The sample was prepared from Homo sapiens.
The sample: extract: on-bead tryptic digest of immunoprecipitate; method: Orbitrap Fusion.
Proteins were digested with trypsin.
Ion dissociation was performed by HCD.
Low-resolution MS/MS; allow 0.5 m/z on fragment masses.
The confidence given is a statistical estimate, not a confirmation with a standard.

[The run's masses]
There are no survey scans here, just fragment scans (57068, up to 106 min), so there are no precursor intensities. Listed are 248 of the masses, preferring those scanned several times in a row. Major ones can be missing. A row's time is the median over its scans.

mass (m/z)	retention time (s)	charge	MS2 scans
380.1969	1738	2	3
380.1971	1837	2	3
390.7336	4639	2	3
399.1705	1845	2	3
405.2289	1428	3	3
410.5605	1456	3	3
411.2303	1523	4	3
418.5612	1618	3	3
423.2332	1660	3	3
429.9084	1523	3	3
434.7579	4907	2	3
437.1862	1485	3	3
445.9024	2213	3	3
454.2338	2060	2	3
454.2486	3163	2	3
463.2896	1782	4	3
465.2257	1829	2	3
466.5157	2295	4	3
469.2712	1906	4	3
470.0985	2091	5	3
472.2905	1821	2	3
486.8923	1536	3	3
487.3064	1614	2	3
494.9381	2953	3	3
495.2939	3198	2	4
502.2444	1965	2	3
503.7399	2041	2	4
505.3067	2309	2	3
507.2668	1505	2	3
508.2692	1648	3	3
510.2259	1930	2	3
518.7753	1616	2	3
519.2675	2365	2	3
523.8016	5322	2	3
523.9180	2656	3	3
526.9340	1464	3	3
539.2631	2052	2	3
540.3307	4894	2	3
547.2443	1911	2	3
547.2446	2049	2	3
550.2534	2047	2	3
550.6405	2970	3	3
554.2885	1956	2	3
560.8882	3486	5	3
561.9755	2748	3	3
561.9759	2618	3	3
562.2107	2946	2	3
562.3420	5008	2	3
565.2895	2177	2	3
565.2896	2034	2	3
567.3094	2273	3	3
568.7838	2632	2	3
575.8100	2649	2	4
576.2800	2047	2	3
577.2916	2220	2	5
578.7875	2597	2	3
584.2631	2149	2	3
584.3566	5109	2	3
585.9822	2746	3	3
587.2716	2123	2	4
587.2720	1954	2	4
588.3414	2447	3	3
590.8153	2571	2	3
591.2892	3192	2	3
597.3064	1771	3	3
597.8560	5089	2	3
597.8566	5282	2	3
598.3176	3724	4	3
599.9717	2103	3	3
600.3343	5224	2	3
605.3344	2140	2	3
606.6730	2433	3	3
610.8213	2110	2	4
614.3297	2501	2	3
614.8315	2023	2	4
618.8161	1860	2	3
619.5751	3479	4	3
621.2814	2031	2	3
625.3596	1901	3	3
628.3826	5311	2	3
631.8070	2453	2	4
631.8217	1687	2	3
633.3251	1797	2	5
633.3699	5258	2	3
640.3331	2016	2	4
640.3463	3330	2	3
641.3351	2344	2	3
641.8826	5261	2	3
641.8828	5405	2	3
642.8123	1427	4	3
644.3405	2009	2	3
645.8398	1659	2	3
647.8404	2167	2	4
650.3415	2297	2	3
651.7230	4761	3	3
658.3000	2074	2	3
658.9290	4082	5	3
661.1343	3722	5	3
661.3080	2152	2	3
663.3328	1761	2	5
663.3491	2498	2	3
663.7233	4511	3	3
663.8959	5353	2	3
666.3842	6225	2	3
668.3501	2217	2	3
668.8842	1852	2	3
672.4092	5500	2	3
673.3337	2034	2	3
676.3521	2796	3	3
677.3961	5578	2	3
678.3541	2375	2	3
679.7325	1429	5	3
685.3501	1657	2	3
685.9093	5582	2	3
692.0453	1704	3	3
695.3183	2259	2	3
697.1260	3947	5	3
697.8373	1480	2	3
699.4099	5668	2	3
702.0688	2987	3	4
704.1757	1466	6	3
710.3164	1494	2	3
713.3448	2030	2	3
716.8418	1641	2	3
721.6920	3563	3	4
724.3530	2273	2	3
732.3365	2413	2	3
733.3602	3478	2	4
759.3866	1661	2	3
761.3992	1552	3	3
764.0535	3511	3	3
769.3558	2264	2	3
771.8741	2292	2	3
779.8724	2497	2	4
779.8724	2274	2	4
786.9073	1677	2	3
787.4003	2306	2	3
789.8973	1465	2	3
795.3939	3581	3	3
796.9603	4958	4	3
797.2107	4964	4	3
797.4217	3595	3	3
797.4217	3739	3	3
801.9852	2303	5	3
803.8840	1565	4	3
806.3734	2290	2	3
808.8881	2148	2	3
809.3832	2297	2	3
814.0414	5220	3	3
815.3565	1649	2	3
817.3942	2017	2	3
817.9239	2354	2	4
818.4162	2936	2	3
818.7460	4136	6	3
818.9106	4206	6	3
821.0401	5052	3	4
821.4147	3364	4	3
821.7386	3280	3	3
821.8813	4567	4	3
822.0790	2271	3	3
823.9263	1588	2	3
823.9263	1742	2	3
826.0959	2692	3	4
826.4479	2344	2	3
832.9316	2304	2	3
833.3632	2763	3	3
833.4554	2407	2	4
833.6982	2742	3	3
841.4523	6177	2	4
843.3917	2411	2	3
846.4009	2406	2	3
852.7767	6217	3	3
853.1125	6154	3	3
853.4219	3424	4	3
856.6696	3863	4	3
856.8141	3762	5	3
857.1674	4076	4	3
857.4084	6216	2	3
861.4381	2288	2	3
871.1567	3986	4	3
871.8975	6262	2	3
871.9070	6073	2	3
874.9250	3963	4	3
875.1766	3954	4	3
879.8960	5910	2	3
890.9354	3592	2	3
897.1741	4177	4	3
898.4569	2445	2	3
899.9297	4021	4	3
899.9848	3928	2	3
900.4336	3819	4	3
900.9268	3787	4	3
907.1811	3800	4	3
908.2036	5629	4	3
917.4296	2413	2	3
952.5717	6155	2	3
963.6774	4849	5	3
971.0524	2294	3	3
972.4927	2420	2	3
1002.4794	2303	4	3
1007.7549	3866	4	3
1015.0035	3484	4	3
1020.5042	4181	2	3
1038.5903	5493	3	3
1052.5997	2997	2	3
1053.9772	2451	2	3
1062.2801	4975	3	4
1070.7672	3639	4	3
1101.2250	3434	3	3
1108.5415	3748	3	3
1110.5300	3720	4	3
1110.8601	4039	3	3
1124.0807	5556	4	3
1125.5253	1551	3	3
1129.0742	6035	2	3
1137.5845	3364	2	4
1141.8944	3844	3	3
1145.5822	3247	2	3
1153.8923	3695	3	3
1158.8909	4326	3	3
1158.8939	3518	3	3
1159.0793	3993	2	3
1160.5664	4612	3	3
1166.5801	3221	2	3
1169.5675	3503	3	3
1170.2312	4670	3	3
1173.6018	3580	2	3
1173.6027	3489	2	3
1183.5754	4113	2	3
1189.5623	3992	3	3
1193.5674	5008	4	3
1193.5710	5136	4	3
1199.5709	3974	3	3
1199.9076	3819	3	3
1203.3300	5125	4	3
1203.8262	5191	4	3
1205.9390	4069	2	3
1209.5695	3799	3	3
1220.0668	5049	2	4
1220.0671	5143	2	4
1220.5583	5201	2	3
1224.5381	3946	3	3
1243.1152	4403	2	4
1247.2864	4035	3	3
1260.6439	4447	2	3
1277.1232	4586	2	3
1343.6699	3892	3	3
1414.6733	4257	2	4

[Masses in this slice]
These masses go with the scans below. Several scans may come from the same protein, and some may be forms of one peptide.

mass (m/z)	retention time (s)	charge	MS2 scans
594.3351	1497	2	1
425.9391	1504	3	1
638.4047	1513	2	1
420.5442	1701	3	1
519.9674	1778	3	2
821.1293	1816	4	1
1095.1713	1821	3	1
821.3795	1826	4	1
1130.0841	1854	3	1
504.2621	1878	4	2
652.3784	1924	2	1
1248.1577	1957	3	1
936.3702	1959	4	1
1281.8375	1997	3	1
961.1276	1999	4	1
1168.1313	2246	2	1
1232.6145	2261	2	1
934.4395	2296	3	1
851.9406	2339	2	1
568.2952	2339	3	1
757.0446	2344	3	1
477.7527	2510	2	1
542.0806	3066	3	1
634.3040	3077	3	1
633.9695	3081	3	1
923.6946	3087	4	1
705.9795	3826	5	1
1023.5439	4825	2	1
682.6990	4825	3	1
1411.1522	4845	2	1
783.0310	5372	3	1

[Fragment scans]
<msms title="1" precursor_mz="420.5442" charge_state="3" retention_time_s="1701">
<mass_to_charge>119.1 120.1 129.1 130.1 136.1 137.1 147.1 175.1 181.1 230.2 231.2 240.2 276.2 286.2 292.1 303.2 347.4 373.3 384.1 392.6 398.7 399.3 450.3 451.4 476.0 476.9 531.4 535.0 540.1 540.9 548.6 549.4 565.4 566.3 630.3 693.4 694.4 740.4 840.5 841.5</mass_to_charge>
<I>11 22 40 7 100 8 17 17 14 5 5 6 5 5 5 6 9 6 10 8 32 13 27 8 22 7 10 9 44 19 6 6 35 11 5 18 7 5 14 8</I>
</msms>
Rank 1: YQQFKDFQR - high, 99%
From: Spliceosome RNA helicase DDX39B (DDX39B, Q13838) (or a close relative)
Annotation: immonium Y 136.1, y8-H2O²⁺ 540.1, y4 565.4, y3 450.3, immonium F 120.1, y7-H2O²⁺ 476.0, y5 693.4, y1 175.1, y6 840.5, y4 iso1 566.3, y5²⁺ 347.4, y3 iso1 451.4, y6 iso1 841.5, y5 iso1 694.4, y2 303.2, y2-NH3 286.2, b2 292.1

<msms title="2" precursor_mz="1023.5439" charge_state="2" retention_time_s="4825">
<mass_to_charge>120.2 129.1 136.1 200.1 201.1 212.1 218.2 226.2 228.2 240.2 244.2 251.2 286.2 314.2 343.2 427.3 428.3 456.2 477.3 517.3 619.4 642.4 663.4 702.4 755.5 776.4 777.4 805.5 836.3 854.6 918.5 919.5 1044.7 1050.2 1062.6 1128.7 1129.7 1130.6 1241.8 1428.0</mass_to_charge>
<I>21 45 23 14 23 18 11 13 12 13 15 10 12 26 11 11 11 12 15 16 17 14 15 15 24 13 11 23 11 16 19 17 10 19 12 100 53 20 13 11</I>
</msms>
Rank 1: AAPCIYWLPLTDSQIVQK - fairly high, 90%
From: Apoptotic chromatin condensation inducer in the nucleus (ACIN1, Q9UKV3)
Annotation: y10 1128.7, y10 iso1 1129.7, y1-H2O 129.1, immonium Y 136.1, b7 805.5, b8 or y8 918.5, a3 212.1, b6 619.4, y6 702.4, b3 240.2, y11 1241.8, b5 456.2, b4 343.2, a5 428.3, y12 1428.0

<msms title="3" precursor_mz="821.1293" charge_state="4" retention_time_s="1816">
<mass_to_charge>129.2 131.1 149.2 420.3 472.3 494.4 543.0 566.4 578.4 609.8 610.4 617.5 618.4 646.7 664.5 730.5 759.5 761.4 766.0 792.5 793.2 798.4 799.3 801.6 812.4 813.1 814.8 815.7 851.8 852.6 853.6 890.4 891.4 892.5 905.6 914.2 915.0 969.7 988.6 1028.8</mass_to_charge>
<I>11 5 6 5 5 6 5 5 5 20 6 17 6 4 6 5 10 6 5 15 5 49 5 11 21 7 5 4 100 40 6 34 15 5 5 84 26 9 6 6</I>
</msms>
Rank 1: KCEAEEAEPPAATQPQTSETQTSHLPESER - fairly high, 90%
From: Apoptotic chromatin condensation inducer in the nucleus (ACIN1, Q9UKV3)
Annotation: b24³⁺ 851.8, y16²⁺ 914.2, y22³⁺ 798.4, b8 890.4, y16³⁺ 609.8, y5 617.5, y14²⁺ 801.6, b7 761.4, y18²⁺ 1028.8, b13²⁺ 664.5, y5 iso1 618.4, b9²⁺ 494.4, b11²⁺ 578.4, y6 730.5, y21³⁺ 766.0

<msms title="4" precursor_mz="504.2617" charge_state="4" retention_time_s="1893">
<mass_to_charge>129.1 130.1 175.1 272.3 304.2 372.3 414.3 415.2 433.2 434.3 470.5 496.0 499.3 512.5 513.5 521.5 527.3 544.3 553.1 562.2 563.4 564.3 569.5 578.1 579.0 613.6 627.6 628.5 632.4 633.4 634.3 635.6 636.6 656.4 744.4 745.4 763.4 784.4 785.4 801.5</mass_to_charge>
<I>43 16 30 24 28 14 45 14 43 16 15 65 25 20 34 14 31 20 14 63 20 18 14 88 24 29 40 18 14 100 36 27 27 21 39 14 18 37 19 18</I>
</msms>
Rank 1: RQEIEQKLEVQAEEER - high, 99%
From: Pinin (PNN, Q9H307)
Annotation: y5 633.4, b9²⁺ 578.1, y4 562.2, b3 414.3, a1 129.1, y3 433.2, b10²⁺ 627.6, y12²⁺ 744.4, b6 784.4, y5 iso1 634.3, b8²⁺ 513.5, b4 527.3, y1 175.1, y2 304.2, b5 656.4, y4-H2O 544.3, b6 iso1 785.4, y3 iso1 434.3

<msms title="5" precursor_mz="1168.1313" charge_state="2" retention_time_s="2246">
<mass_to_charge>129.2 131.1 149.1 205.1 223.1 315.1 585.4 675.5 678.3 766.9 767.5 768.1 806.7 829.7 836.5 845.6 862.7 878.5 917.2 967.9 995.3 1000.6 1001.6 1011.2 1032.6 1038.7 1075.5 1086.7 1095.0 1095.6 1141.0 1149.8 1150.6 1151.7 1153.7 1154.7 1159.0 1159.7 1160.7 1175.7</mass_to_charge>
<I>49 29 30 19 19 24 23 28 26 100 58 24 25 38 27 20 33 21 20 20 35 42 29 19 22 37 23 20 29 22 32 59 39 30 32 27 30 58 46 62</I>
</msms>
Rank 1: WGASTATTQKKPSISITTESLK - high, 99%
From: Apoptotic chromatin condensation inducer in the nucleus (ACIN1, Q9UKV3)
Annotation: y11 1175.7, y1-H2O 129.2, b16²⁺ 829.7, b20²⁺ 1038.7, b19²⁺ 995.3, precursor-H2O²⁺ 1159.0, b7 675.5, y6 678.3, b3 315.1, y21²⁺ 1075.5, b10 1032.6, y8 878.5, y17²⁺ 917.2, y18²⁺ 967.9, y19²⁺ 1011.2

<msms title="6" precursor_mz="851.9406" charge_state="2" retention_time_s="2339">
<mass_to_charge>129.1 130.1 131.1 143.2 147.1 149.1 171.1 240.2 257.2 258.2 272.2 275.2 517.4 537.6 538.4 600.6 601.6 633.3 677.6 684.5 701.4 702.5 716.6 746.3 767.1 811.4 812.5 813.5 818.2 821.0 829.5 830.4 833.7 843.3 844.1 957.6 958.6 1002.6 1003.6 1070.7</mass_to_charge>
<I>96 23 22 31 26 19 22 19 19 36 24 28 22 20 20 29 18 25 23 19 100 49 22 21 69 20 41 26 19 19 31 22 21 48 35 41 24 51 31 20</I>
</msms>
Rank 1: GITEECLKQPSLEQK - fairly high, 90%
From: Apoptotic chromatin condensation inducer in the nucleus (ACIN1, Q9UKV3)
Annotation: y6 701.4, y1-H2O 129.1, y13²⁺ 767.1, b9 1002.6, y6 iso1 702.5, precursor-H2O²⁺ 843.3, y8 957.6, y2-NH3 258.2, a2 143.2, b9 iso1 1003.6, y7 829.5, y2 275.2, y1 147.1, b6 633.3, b3 272.2, y8 iso1 958.6, y4 517.4, b2 171.1, y12²⁺ 716.6, b7 746.3, y7-H2O 811.4, y9 1070.7, y2-H2O 257.2, y6-NH3 684.5

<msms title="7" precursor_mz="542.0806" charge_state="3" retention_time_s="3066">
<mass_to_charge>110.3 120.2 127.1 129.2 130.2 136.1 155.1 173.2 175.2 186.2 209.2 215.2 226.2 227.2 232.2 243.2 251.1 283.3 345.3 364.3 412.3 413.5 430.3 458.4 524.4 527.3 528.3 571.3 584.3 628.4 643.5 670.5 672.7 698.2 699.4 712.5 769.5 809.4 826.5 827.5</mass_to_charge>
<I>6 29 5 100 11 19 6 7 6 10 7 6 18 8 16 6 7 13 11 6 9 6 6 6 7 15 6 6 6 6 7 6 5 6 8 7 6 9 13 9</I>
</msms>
Rank 1: no reliable match

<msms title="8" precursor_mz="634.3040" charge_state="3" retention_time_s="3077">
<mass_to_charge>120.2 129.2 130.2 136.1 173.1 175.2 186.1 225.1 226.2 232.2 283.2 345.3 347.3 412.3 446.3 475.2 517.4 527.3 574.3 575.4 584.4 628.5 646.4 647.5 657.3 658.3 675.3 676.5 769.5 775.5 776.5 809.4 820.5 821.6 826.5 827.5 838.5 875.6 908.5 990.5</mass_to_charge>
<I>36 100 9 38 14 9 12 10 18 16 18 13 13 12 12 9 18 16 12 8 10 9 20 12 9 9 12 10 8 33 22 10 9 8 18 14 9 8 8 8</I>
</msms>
Rank 1: SHCFVTYSTVEEAVATR with an M+1 precursor - fairly high, 90%
From: Apoptotic chromatin condensation inducer in the nucleus (ACIN1, Q9UKV3)
Annotation: immonium Y 136.1, immonium F 120.2, y7 775.5, y6 646.4, y5 517.4, y3 347.3, y4 446.3, b6 675.3, b5 574.3, b2 225.1, y1 175.2, b6-H2O 657.3, b7 or y15²⁺ 838.5, b4 475.2

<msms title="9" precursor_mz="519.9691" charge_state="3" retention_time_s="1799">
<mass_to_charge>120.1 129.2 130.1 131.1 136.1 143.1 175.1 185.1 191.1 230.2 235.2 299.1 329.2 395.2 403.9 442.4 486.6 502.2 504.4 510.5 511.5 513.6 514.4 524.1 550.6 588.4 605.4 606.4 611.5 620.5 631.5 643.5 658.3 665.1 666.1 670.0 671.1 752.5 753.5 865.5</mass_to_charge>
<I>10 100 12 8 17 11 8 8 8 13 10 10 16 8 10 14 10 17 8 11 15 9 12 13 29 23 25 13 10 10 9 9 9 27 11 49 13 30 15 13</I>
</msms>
Rank 1: TKTKPHLFYIPGR - high, 99%
From: Pinin (PNN, Q9H307)
Annotation: y6 752.5, y9²⁺ 550.6, y11²⁺ 665.1, y5 605.4, y5-NH3 588.4, immonium Y 136.1, y3 329.2, y6 iso1 753.5, y4 442.4, y7 865.5, y5 iso1 606.4, b2 230.2, b7²⁺ 403.9, immonium F 120.1, y12³⁺ 486.6, y1 175.1

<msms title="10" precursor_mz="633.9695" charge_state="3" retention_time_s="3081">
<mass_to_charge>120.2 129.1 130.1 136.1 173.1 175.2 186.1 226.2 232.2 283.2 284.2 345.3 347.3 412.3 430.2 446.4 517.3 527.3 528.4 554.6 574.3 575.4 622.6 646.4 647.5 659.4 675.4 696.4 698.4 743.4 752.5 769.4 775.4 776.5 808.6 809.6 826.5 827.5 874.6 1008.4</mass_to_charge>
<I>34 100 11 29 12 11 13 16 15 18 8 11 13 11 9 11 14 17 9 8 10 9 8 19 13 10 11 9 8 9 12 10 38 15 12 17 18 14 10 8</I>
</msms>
Rank 1: SHCFVTYSTVEEAVATR - fairly high, 90%
From: Apoptotic chromatin condensation inducer in the nucleus (ACIN1, Q9UKV3)
Annotation: y7 775.4, immonium F 120.2, immonium Y 136.1, y6 646.4, y7 iso1 776.5, y5 517.3, y3 347.3, b6 675.4, y4 446.4, y1 175.2, y8 874.6, b5 574.3, b9-H2O 1008.4

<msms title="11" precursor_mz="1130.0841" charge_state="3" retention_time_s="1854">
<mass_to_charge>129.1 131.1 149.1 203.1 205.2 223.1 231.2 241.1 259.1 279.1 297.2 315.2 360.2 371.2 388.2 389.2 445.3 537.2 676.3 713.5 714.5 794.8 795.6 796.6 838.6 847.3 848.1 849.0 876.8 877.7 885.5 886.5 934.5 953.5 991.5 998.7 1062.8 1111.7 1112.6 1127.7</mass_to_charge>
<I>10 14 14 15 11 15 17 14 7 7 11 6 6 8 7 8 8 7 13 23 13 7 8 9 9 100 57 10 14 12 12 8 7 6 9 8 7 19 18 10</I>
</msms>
Rank 1: TEEEEEEEEEEEEDDEEEEGDDEGQKSR with an M+1 precursor - fairly high, 90%
From: Apoptotic chromatin condensation inducer in the nucleus (ACIN1, Q9UKV3)
Annotation: b2 231.2, a2 203.1, y19²⁺ 1127.7, y9 991.5, y17²⁺ 998.7, y8 934.5, y18²⁺ 1062.8, b3 360.2

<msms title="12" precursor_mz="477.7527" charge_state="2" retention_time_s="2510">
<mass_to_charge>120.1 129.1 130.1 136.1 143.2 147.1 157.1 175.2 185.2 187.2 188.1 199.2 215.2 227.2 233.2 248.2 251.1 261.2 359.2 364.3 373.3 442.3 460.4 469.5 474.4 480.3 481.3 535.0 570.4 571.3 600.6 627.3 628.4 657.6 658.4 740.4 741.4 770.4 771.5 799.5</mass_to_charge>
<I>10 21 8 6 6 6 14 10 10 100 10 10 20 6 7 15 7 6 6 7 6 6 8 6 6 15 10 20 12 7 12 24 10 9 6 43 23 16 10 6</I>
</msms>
Rank 1: TIIFCETK - fairly high, 90%
From: Nucleolar RNA helicase 2 (DDX21, Q9NR30)
Annotation: a2 187.2, y6 740.4, y5 627.3, y6 iso1 741.4, y1-H2O 129.1, b2 215.2, y2 248.2, y4 480.3, immonium F 120.1, y5 iso1 628.4, y1 147.1, y3-H2O 359.2

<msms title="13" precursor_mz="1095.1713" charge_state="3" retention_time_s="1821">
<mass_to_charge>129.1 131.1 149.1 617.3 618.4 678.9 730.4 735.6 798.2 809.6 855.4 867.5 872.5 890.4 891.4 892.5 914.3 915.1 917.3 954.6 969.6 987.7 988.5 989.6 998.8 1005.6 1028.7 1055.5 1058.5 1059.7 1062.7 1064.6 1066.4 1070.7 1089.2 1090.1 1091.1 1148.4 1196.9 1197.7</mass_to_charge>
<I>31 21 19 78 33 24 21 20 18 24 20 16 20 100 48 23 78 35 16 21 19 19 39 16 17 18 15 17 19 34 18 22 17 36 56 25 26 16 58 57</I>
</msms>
Rank 1: KCEAEEAEPPAATQPQTSETQTSHLPESER with an M+2 precursor - fairly high, 85%
From: Apoptotic chromatin condensation inducer in the nucleus (ACIN1, Q9UKV3)
Annotation: b8 890.4, y16²⁺ 914.3, y5 617.3, y22²⁺ 1196.9, y5 iso1 618.4, y8 954.6, y6 730.4, b8-H2O 872.5, b9 or b28-H2O³⁺ 987.7, y22³⁺ 798.2, b10-H2O 1066.4, y9 1055.5, y21²⁺ 1148.4, y7 867.5, y18²⁺ 1028.7

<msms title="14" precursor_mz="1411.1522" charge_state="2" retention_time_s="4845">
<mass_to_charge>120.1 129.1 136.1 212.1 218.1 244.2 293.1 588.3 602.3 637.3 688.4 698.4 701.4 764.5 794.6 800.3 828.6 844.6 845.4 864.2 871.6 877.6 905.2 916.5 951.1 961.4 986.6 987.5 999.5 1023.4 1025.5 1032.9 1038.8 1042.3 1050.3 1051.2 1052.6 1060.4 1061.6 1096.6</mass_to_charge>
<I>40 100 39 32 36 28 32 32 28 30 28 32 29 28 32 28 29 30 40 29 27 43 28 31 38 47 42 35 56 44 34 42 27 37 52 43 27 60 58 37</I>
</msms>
Rank 1: ESEKQQDSQPEEVMDVLEMVENVK with an M+1 precursor - medium, 70%
From: Pinin (PNN, Q9H307), if the peptide is right
Annotation: y1-H2O 129.1, b9 or y9 1060.4, y8 961.4, b7 845.4, y5 588.3, y6-H2O 701.4, b5 602.3

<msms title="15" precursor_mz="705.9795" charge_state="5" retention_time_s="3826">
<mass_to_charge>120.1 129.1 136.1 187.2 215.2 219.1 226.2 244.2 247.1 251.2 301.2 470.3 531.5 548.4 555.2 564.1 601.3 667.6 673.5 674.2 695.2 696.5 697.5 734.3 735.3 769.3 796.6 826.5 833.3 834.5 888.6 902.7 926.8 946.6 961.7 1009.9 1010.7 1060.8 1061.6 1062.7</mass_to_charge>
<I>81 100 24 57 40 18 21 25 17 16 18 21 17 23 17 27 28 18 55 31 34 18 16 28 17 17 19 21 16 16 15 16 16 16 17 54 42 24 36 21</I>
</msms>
Rank 1: TLLPHDPTADVFVTPAEEKPIEIQWVKPEPK with an M+1 precursor - low, 60%; else TLLPHDPTADVFVTPAEEKPIEIQ(deam)WVKPEPK - very low, 25%
Either deamidation, or the instrument picked a heavier isotope.
From: Ribosome biogenesis protein BRX1 homolog (BRIX1, Q8TDN6)
Annotation for the first candidate: y1-H2O 129.1, immonium F 120.1, a2 187.2, y17³⁺ 673.5, y17²⁺ 1009.9, b2 215.2, b10 1061.6, y2 244.2, y4 470.3, b10 iso1 1062.7, y2-H2O 226.2, y13²⁺ 796.6, b10²⁺ 531.5, b9 946.6

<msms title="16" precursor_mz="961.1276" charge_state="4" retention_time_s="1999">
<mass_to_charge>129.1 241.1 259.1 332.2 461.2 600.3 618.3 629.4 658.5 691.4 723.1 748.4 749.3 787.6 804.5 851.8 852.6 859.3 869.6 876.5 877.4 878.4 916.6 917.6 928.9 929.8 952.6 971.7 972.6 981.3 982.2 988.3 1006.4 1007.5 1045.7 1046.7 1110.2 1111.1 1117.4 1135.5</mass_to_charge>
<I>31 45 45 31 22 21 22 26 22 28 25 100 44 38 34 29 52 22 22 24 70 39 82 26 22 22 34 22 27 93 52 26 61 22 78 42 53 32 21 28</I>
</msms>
Rank 1: ADRNLKTEEEEEEEEEEEEDDEEEEGDDEGQK - high, 99%
From: Apoptotic chromatin condensation inducer in the nucleus (ACIN1, Q9UKV3)
Annotation: y7 748.4, b16²⁺ 981.3, b15²⁺ 916.6, b17²⁺ 1045.7, y8 877.4, y9 1006.4, b18²⁺ 1110.2, y7 iso1 749.3, y8 iso1 878.4, b13²⁺ 787.6, y3 332.2, y1-H2O 129.1, b14²⁺ 851.8, y6 691.4, y10 1135.5, y9-H2O 988.3, b12²⁺ 723.1, y9 iso1 1007.5, y8-H2O 859.3, y4 461.2, b11²⁺ 658.5, y10-H2O 1117.4

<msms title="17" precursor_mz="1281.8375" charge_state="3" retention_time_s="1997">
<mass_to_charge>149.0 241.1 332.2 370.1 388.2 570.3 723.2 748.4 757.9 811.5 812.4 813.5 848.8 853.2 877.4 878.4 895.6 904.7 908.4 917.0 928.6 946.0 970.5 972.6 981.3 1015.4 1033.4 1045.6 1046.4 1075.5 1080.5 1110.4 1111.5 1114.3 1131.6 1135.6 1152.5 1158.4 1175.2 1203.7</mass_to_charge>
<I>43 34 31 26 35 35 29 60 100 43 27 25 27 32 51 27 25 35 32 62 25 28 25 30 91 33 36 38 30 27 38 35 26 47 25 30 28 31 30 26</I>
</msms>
Rank 1: ADRNLKTEEEEEEEEEEEEDDEEEEGDDEGQK with an M+2 precursor - fairly high, 85%
From: Apoptotic chromatin condensation inducer in the nucleus (ACIN1, Q9UKV3)
Annotation: b16²⁺ 981.3, y7 748.4, y8 877.4, b17²⁺ 1045.6, b18²⁺ 1110.4, b5 570.3, y3 332.2, b12²⁺ 723.2, y8 iso1 878.4, b8 928.6

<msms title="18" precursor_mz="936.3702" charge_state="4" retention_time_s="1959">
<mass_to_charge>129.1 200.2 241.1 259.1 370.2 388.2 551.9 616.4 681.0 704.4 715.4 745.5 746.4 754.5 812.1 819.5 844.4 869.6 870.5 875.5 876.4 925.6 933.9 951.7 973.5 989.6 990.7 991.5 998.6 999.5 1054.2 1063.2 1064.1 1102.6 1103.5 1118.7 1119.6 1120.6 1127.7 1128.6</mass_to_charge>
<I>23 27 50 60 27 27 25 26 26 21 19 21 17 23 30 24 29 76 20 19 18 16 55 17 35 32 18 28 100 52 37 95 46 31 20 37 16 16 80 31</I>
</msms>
Rank 1: NLKTEEEEEEEEEEEEDDEEEEGDDEGQKSR - high, 99%
From: Apoptotic chromatin condensation inducer in the nucleus (ACIN1, Q9UKV3)
Annotation: y17²⁺ 998.6, y18²⁺ 1063.2, y19²⁺ 1127.7, y15²⁺ 869.6, y16²⁺ 933.9, b18²⁺ 1118.7, b8 973.5, b9 1102.6, y14²⁺ 812.1, b7 844.4, y9 991.5, a2 200.2, b10²⁺ 616.4, b11²⁺ 681.0, b9²⁺ 551.9, y7 819.5, y13²⁺ 754.5, y6 704.4, b12²⁺ 745.5, b6 715.4, y10 1120.6

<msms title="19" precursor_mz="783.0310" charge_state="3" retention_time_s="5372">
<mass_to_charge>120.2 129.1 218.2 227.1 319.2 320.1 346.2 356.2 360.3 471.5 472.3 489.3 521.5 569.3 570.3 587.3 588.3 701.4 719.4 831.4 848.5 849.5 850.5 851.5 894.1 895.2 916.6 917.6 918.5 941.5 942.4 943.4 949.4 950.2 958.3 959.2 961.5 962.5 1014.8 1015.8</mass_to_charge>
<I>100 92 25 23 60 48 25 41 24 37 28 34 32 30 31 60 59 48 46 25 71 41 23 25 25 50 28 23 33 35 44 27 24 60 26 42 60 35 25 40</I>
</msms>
Rank 1: QQDSQPEEVMDVLEMVENVK - fairly high, 90%
From: Pinin (PNN, Q9H307)
Annotation: y1-H2O 129.1, y7 848.5, b5 587.3, y8 961.5, y6 719.4, b8 942.4, y7 iso1 849.5, y8 iso1 962.5, y4 489.3, b5-NH3 570.3, b5-H2O 569.3, b8 iso1 943.4, y7-NH3 831.4, y3 360.3

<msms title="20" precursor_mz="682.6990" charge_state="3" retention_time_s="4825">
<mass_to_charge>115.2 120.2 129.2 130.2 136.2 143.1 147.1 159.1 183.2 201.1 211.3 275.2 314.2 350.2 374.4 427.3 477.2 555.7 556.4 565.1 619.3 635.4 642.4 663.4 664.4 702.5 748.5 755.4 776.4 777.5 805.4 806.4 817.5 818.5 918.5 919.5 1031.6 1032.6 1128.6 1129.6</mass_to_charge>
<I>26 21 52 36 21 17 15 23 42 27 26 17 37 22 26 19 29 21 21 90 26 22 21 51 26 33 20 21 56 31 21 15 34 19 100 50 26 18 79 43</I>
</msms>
The same neutral mass as scan 2, in a different charge state and at about the same time. Shared peaks include scan 2's b6, b7 and y6.
Rank 1: AAPCIYWLPLTDSQIVQK - fairly high, 90%
From: Apoptotic chromatin condensation inducer in the nucleus (ACIN1, Q9UKV3)
Annotation: y8 or b8 918.5, y10²⁺ or b10²⁺ 565.1, y10 or b10 1128.6, y1-H2O 129.2, y7 817.5, y6 702.5, y9 1031.6, y3 374.4, b6 619.3, a2 115.2, immonium W 159.1, b7 805.4, b10-H2O²⁺ or y10-H2O²⁺ 555.7, immonium Y 136.2, y7 iso1 818.5, y9 iso1 1032.6, b2 143.1, y2 275.2, y1 147.1

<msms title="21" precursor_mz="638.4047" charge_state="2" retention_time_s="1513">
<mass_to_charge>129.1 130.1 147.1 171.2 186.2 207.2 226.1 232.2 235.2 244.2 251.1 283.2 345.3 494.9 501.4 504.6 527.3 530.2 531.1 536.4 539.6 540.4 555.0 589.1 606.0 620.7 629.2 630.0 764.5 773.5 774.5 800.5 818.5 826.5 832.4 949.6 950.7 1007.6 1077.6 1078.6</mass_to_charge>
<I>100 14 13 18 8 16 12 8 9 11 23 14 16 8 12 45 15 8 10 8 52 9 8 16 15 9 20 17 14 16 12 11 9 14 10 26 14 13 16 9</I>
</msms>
Rank 1: VVKGKVEYLLK - high, 99%
From: Chromobox protein homolog 1 (CBX1, P83916)
Annotation: y1-H2O 129.1, y9²⁺ 539.6, y8 949.6, a2 171.2, y10²⁺ 589.1, y9 1077.6, y8 iso1 950.7, y6 764.5, y1 147.1, y9 iso1 1078.6, y4 536.4

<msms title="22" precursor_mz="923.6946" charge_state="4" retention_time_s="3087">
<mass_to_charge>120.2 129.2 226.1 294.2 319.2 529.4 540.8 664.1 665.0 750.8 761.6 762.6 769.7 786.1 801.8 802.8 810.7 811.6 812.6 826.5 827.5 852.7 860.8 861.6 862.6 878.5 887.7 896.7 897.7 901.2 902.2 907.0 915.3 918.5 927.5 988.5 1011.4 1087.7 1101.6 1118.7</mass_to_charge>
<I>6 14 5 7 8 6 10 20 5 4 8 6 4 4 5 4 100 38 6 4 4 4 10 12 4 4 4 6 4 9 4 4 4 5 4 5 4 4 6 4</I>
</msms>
Rank 1: DSSTSYTETKDPSSGQEVATPPVPQLQVCEPKER with an M+1 precursor - fairly high, 85%; else DSSTSYTETKDPSSGQEVATPPVPQ[+0.9840]LQVCEPKER - very low, 5%
Either deamidation, or the instrument picked a heavier isotope.
From: Apoptotic chromatin condensation inducer in the nucleus (ACIN1, Q9UKV3)
Annotation for the first candidate: y14²⁺ 810.7, y11²⁺ 664.1, y7 860.8, b17²⁺ 901.2, y6 761.6, y9 1101.6, y4 529.4, y16²⁺ 896.7, y8 988.5

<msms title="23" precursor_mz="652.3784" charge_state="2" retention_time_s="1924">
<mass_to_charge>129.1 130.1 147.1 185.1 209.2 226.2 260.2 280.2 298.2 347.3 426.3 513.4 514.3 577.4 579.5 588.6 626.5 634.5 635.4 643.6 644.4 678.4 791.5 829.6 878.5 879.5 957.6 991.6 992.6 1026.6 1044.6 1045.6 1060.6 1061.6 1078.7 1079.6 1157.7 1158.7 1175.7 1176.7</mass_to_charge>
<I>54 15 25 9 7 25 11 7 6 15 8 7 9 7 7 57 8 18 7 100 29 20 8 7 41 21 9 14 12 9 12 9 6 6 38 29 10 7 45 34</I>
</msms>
Relative to scan 5, the neutral mass is about 1031.51 Da lighter. Recurring here: scan 5's y6, y8 and y11.
Rank 1: KPSISITTESLK - high, 99%
From: Apoptotic chromatin condensation inducer in the nucleus (ACIN1, Q9UKV3)
Annotation: precursor-H2O²⁺ 643.6, y11²⁺ 588.6, y1-H2O 129.1, y11 1175.7, y8 878.5, y10 1078.7, y11 iso1 1176.7, y10 iso1 1079.6, b2 226.2, y1 147.1, y8 iso1 879.5, y6 678.4, y3 347.3, y9 991.6, b10 1044.6, y2 260.2, b11 1157.7, b10-H2O 1026.6, b9 957.6, b10 iso1 1045.6, y7 791.5, b6 626.5, b4 426.3, b2-NH3 209.2, b5 513.4, y5 577.4, y10-H2O 1060.6

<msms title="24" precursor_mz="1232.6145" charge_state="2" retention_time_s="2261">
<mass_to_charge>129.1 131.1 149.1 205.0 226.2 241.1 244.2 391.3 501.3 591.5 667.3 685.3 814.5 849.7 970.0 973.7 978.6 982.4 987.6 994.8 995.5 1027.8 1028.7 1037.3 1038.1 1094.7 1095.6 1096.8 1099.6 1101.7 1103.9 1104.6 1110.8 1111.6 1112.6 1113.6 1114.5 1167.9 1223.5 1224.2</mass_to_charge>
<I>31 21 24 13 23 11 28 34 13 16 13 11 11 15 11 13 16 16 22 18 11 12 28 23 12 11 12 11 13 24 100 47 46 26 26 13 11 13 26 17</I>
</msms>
Rank 1: EKPKSDKTEEIAEEEETVFPK with an M+1 precursor - fairly high, 90%
From: Nucleolar RNA helicase 2 (DDX21, Q9NR30)
Annotation: y19²⁺ 1103.9, b19²⁺ 1110.8, y3 391.3, y1-H2O 129.1, y2 244.2, precursor-H2O²⁺ 1223.5, b18²⁺ 1037.3, y2-H2O 226.2, b17²⁺ 987.6, y8 978.6, y5 591.5, y7 849.7, y20²⁺ 1167.9, b6 685.3, b2-NH3 241.1, y19-H2O²⁺ 1094.7

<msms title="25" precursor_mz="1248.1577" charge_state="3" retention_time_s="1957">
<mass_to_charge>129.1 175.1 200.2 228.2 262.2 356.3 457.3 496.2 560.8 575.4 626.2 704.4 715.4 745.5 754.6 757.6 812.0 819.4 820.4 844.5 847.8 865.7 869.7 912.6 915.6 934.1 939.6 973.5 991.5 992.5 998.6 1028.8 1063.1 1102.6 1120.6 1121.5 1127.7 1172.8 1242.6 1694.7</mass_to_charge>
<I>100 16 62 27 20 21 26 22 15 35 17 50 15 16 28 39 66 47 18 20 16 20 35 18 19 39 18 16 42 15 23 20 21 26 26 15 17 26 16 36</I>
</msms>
Same neutral mass as scan 18, in a different charge state and at about the same time. The peaks in common include that scan's y10, y13²⁺, y14²⁺, y15²⁺, y16²⁺, y17²⁺, y18²⁺ and y19²⁺.
Rank 1: NLKTEEEEEEEEEEEEDDEEEEGDDEGQKSR - high, 99%
From: Apoptotic chromatin condensation inducer in the nucleus (ACIN1, Q9UKV3)
Annotation: y14²⁺ 812.0, a2 200.2, y6 704.4, y7 819.4, y9 991.5, y16²⁺ 934.1, y5 575.4, y15²⁺ 869.7, y13²⁺ 754.6, b2 228.2, y10 1120.6, y29³⁺ 1172.8, b9 or y10-H2O 1102.6, b4 457.3, y17²⁺ 998.6, y9²⁺ 496.2, b3 356.3, y18²⁺ 1063.1, y2 262.2, b7 844.5, y7 iso1 820.4, y19²⁺ 1127.7, y1 175.1, b12²⁺ 745.5, b8 973.5, b6 715.4, y10²⁺ 560.8, y10 iso1 1121.5, y9 iso1 992.5

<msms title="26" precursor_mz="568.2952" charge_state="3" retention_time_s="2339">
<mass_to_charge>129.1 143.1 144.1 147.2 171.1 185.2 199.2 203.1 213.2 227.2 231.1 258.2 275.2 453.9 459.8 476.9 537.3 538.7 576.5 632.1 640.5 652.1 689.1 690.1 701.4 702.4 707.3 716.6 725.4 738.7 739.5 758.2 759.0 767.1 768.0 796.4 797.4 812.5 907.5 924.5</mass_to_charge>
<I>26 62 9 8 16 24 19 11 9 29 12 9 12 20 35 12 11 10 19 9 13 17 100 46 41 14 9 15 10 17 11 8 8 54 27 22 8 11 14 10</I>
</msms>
The same neutral mass as scan 6, in a different charge state and at about the same time. Shared peaks include that scan's b2, y1, y2, y6, y12²⁺ and y13²⁺.
Rank 1: GITEECLKQPSLEQK - fairly high, 90%
From: Apoptotic chromatin condensation inducer in the nucleus (ACIN1, Q9UKV3)
Annotation: a2 143.1, y13²⁺ 767.1, y6 701.4, y1-H2O 129.1, y11²⁺ 652.1, b2 171.1, y12²⁺ 716.6, y6 iso1 702.4, y2 275.2, y2-NH3 258.2, y1 147.2

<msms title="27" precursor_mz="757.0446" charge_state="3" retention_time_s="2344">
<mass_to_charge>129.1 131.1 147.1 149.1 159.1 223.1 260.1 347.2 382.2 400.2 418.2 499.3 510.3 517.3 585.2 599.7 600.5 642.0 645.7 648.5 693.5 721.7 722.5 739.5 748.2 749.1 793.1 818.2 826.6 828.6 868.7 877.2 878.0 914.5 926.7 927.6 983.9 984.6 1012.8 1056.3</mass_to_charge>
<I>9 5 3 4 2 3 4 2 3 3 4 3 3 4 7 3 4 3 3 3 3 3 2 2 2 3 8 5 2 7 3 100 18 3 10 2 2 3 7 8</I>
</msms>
Rank 1: ASSGDVPAAAASAVAEPASDVNRR - fairly high, 90%
From: Isoform 2 of Bromodomain-containing protein 1 (BRD1, O95696-2)
Annotation: y18²⁺ 877.2, y19²⁺ 926.7, y16²⁺ 793.1, y22²⁺ 1056.3, y17²⁺ 828.6, y21²⁺ 1012.8, a2 131.1, b5 418.2, b6 517.3, b5-H2O 400.2, b6-H2O 499.3, y8 914.5, b2 159.1

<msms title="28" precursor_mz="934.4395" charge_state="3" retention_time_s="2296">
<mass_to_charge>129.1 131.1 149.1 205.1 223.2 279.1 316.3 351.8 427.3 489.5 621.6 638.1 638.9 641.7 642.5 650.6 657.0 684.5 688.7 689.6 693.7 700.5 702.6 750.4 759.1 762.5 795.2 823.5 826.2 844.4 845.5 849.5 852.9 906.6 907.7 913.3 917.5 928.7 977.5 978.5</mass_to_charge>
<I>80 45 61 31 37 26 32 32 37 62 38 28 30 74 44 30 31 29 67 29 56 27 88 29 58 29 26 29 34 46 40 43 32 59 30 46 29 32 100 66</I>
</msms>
Rank 1: HSTPHAAFQPNSQIGEEM(ox)SQNSFIK - fairly high, 90%
From: Apoptotic chromatin condensation inducer in the nucleus (ACIN1, Q9UKV3)
Annotation: b13²⁺ or b7 702.6, y1-H2O 129.1, b9²⁺ 489.5, b14²⁺ 759.1, y16²⁺ 913.3, b8 849.5, y22³⁺ 826.2, b7²⁺ 351.8, precursor-H2O³⁺ 928.7, b6²⁺ 316.3, y7 823.5, b7-H2O 684.5, b12²⁺ 638.1

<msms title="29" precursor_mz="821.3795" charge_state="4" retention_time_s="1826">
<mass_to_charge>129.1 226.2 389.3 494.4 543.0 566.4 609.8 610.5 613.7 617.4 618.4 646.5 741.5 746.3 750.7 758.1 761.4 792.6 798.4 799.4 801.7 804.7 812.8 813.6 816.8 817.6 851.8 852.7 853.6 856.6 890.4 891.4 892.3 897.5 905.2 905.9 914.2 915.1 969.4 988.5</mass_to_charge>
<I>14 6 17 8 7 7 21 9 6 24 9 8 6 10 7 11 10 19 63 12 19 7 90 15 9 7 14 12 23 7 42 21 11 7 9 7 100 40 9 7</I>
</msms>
Rank 1: KCEAEEAEPPAATQPQTSETQTSHLPESER with an M+1 precursor - fairly high, 90%
From: Apoptotic chromatin condensation inducer in the nucleus (ACIN1, Q9UKV3)
Annotation: y16²⁺ 914.2, y22³⁺ 798.4, b8 890.4, y5 617.4, y16³⁺ 609.8, b8 iso1 891.4, y14²⁺ 801.7, b24³⁺ 851.8, b7 761.4, precursor-H2O⁴⁺ 816.8, y16-H2O²⁺ 905.2, y5 iso1 618.4, b9²⁺ 494.4, y15-H2O²⁺ 856.6, b10²⁺ 543.0

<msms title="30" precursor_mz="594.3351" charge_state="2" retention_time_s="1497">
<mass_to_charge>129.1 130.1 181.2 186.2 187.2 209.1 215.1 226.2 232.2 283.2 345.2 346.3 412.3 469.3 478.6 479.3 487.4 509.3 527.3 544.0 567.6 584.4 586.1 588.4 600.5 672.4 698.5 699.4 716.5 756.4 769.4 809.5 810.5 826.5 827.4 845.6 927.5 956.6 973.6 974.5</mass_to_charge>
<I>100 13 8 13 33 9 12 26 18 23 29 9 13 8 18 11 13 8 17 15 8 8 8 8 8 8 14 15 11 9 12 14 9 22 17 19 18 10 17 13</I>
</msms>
Rank 1: TLQEQLEKAK - high, 99%
From: Pinin (PNN, Q9H307)
Annotation: y1-H2O 129.1, a2 187.2, y7 845.6, y8 973.6, y9²⁺ 544.0, y6-NH3 699.4, y6-H2O 698.5, y8²⁺ 487.4, y8 iso1 974.5, b2 215.1, y6 716.5, y8-NH3 956.6, b5 600.5, y5 588.4

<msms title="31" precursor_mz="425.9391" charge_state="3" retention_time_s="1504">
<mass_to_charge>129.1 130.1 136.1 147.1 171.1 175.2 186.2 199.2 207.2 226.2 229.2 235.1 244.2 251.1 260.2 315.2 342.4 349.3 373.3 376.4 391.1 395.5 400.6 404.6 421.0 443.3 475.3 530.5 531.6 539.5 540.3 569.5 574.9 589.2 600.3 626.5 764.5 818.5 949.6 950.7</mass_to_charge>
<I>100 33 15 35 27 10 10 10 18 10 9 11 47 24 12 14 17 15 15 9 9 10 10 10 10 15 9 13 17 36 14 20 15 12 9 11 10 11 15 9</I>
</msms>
The same neutral mass as scan 21, in a different charge state and at about the same time. Shared peaks include scan 21's y1, y6, y8, y9²⁺ and y10²⁺.
Rank 1: VVKGKVEYLLK - high, 99%
From: Chromobox protein homolog 1 (CBX1, P83916)
Annotation: y1-H2O 129.1, y9²⁺ 539.5, y1 147.1, a2 171.1, y3 373.3, immonium Y 136.1, b8-H2O²⁺ 443.3, y8 949.6, y9-H2O²⁺ 530.5, y2 260.2, y10²⁺ 589.2, y6 764.5, b2 199.2, y8²⁺ 475.3, y8 iso1 950.7

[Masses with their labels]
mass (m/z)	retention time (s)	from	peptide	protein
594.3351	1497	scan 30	TLQEQLEKAK	PNN
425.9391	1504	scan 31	VVKGKVEYLLK	CBX1
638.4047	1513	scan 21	VVKGKVEYLLK	CBX1
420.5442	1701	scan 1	YQQFKDFQR	DDX39B (or a close relative)
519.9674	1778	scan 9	TKTKPHLFYIPGR	PNN
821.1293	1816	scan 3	KCEAEEAEPPAATQPQTSETQTSHLPESER	ACIN1
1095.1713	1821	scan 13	KCEAEEAEPPAATQPQTSETQTSHLPESER with an M+2 precursor	ACIN1
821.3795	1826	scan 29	KCEAEEAEPPAATQPQTSETQTSHLPESER with an M+1 precursor	ACIN1
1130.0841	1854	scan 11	TEEEEEEEEEEEEDDEEEEGDDEGQKSR with an M+1 precursor	ACIN1
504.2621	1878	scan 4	RQEIEQKLEVQAEEER	PNN
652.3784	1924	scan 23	KPSISITTESLK	ACIN1
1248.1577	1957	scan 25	NLKTEEEEEEEEEEEEDDEEEEGDDEGQKSR	ACIN1
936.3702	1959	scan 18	NLKTEEEEEEEEEEEEDDEEEEGDDEGQKSR	ACIN1
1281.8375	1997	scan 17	ADRNLKTEEEEEEEEEEEEDDEEEEGDDEGQK with an M+2 precursor	ACIN1
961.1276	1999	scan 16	ADRNLKTEEEEEEEEEEEEDDEEEEGDDEGQK	ACIN1
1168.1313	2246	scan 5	WGASTATTQKKPSISITTESLK	ACIN1
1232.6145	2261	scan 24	EKPKSDKTEEIAEEEETVFPK with an M+1 precursor	DDX21
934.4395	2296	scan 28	HSTPHAAFQPNSQIGEEM(ox)SQNSFIK	ACIN1
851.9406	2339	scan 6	GITEECLKQPSLEQK	ACIN1
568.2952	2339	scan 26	GITEECLKQPSLEQK	ACIN1
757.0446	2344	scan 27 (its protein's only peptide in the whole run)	ASSGDVPAAAASAVAEPASDVNRR	BRD1 (rests on one peptide)
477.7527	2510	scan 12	TIIFCETK	DDX21
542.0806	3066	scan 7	unknown	-
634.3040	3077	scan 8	SHCFVTYSTVEEAVATR with an M+1 precursor	ACIN1
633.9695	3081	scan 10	SHCFVTYSTVEEAVATR	ACIN1
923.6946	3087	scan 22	DSSTSYTETKDPSSGQEVATPPVPQLQVCEPKER with an M+1 precursor	ACIN1
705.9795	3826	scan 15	TLLPHDPTADVFVTPAEEKPIEIQWVKPEPK with an M+1 precursor (uncertain)	BRIX1
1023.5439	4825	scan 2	AAPCIYWLPLTDSQIVQK	ACIN1
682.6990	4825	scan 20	AAPCIYWLPLTDSQIVQK	ACIN1
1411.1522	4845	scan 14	ESEKQQDSQPEEVMDVLEMVENVK with an M+1 precursor (uncertain)	PNN, if the peptide is right
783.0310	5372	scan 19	QQDSQPEEVMDVLEMVENVK	PNN

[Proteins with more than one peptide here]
- Scans 2, 3, 5, 6, 8, 10, 11, 13, 16, 17, 18, 20, 22, 23, 25, 26, 28 and 29: 11 peptides of Apoptotic chromatin condensation inducer in the nucleus (ACIN1, Q9UKV3). These scans cover residues 114-138, 263-296, 541-555, 663-696, 732-761, 851-872, 1050-1066 and 1220-1237 of its 1341 residues.
- Scans 4, 9, 19 and 30: 4 peptides of Pinin (PNN, Q9H307). These scans cover residues 7-16, 170-185, 235-247 and 378-397 of its 717 residues. Scan 14 may belong here too.
- Scans 12 and 24: 2 peptides of Nucleolar RNA helicase 2 (DDX21, Q9NR30). These scans cover residues 34-54 and 441-448 of its 783 residues.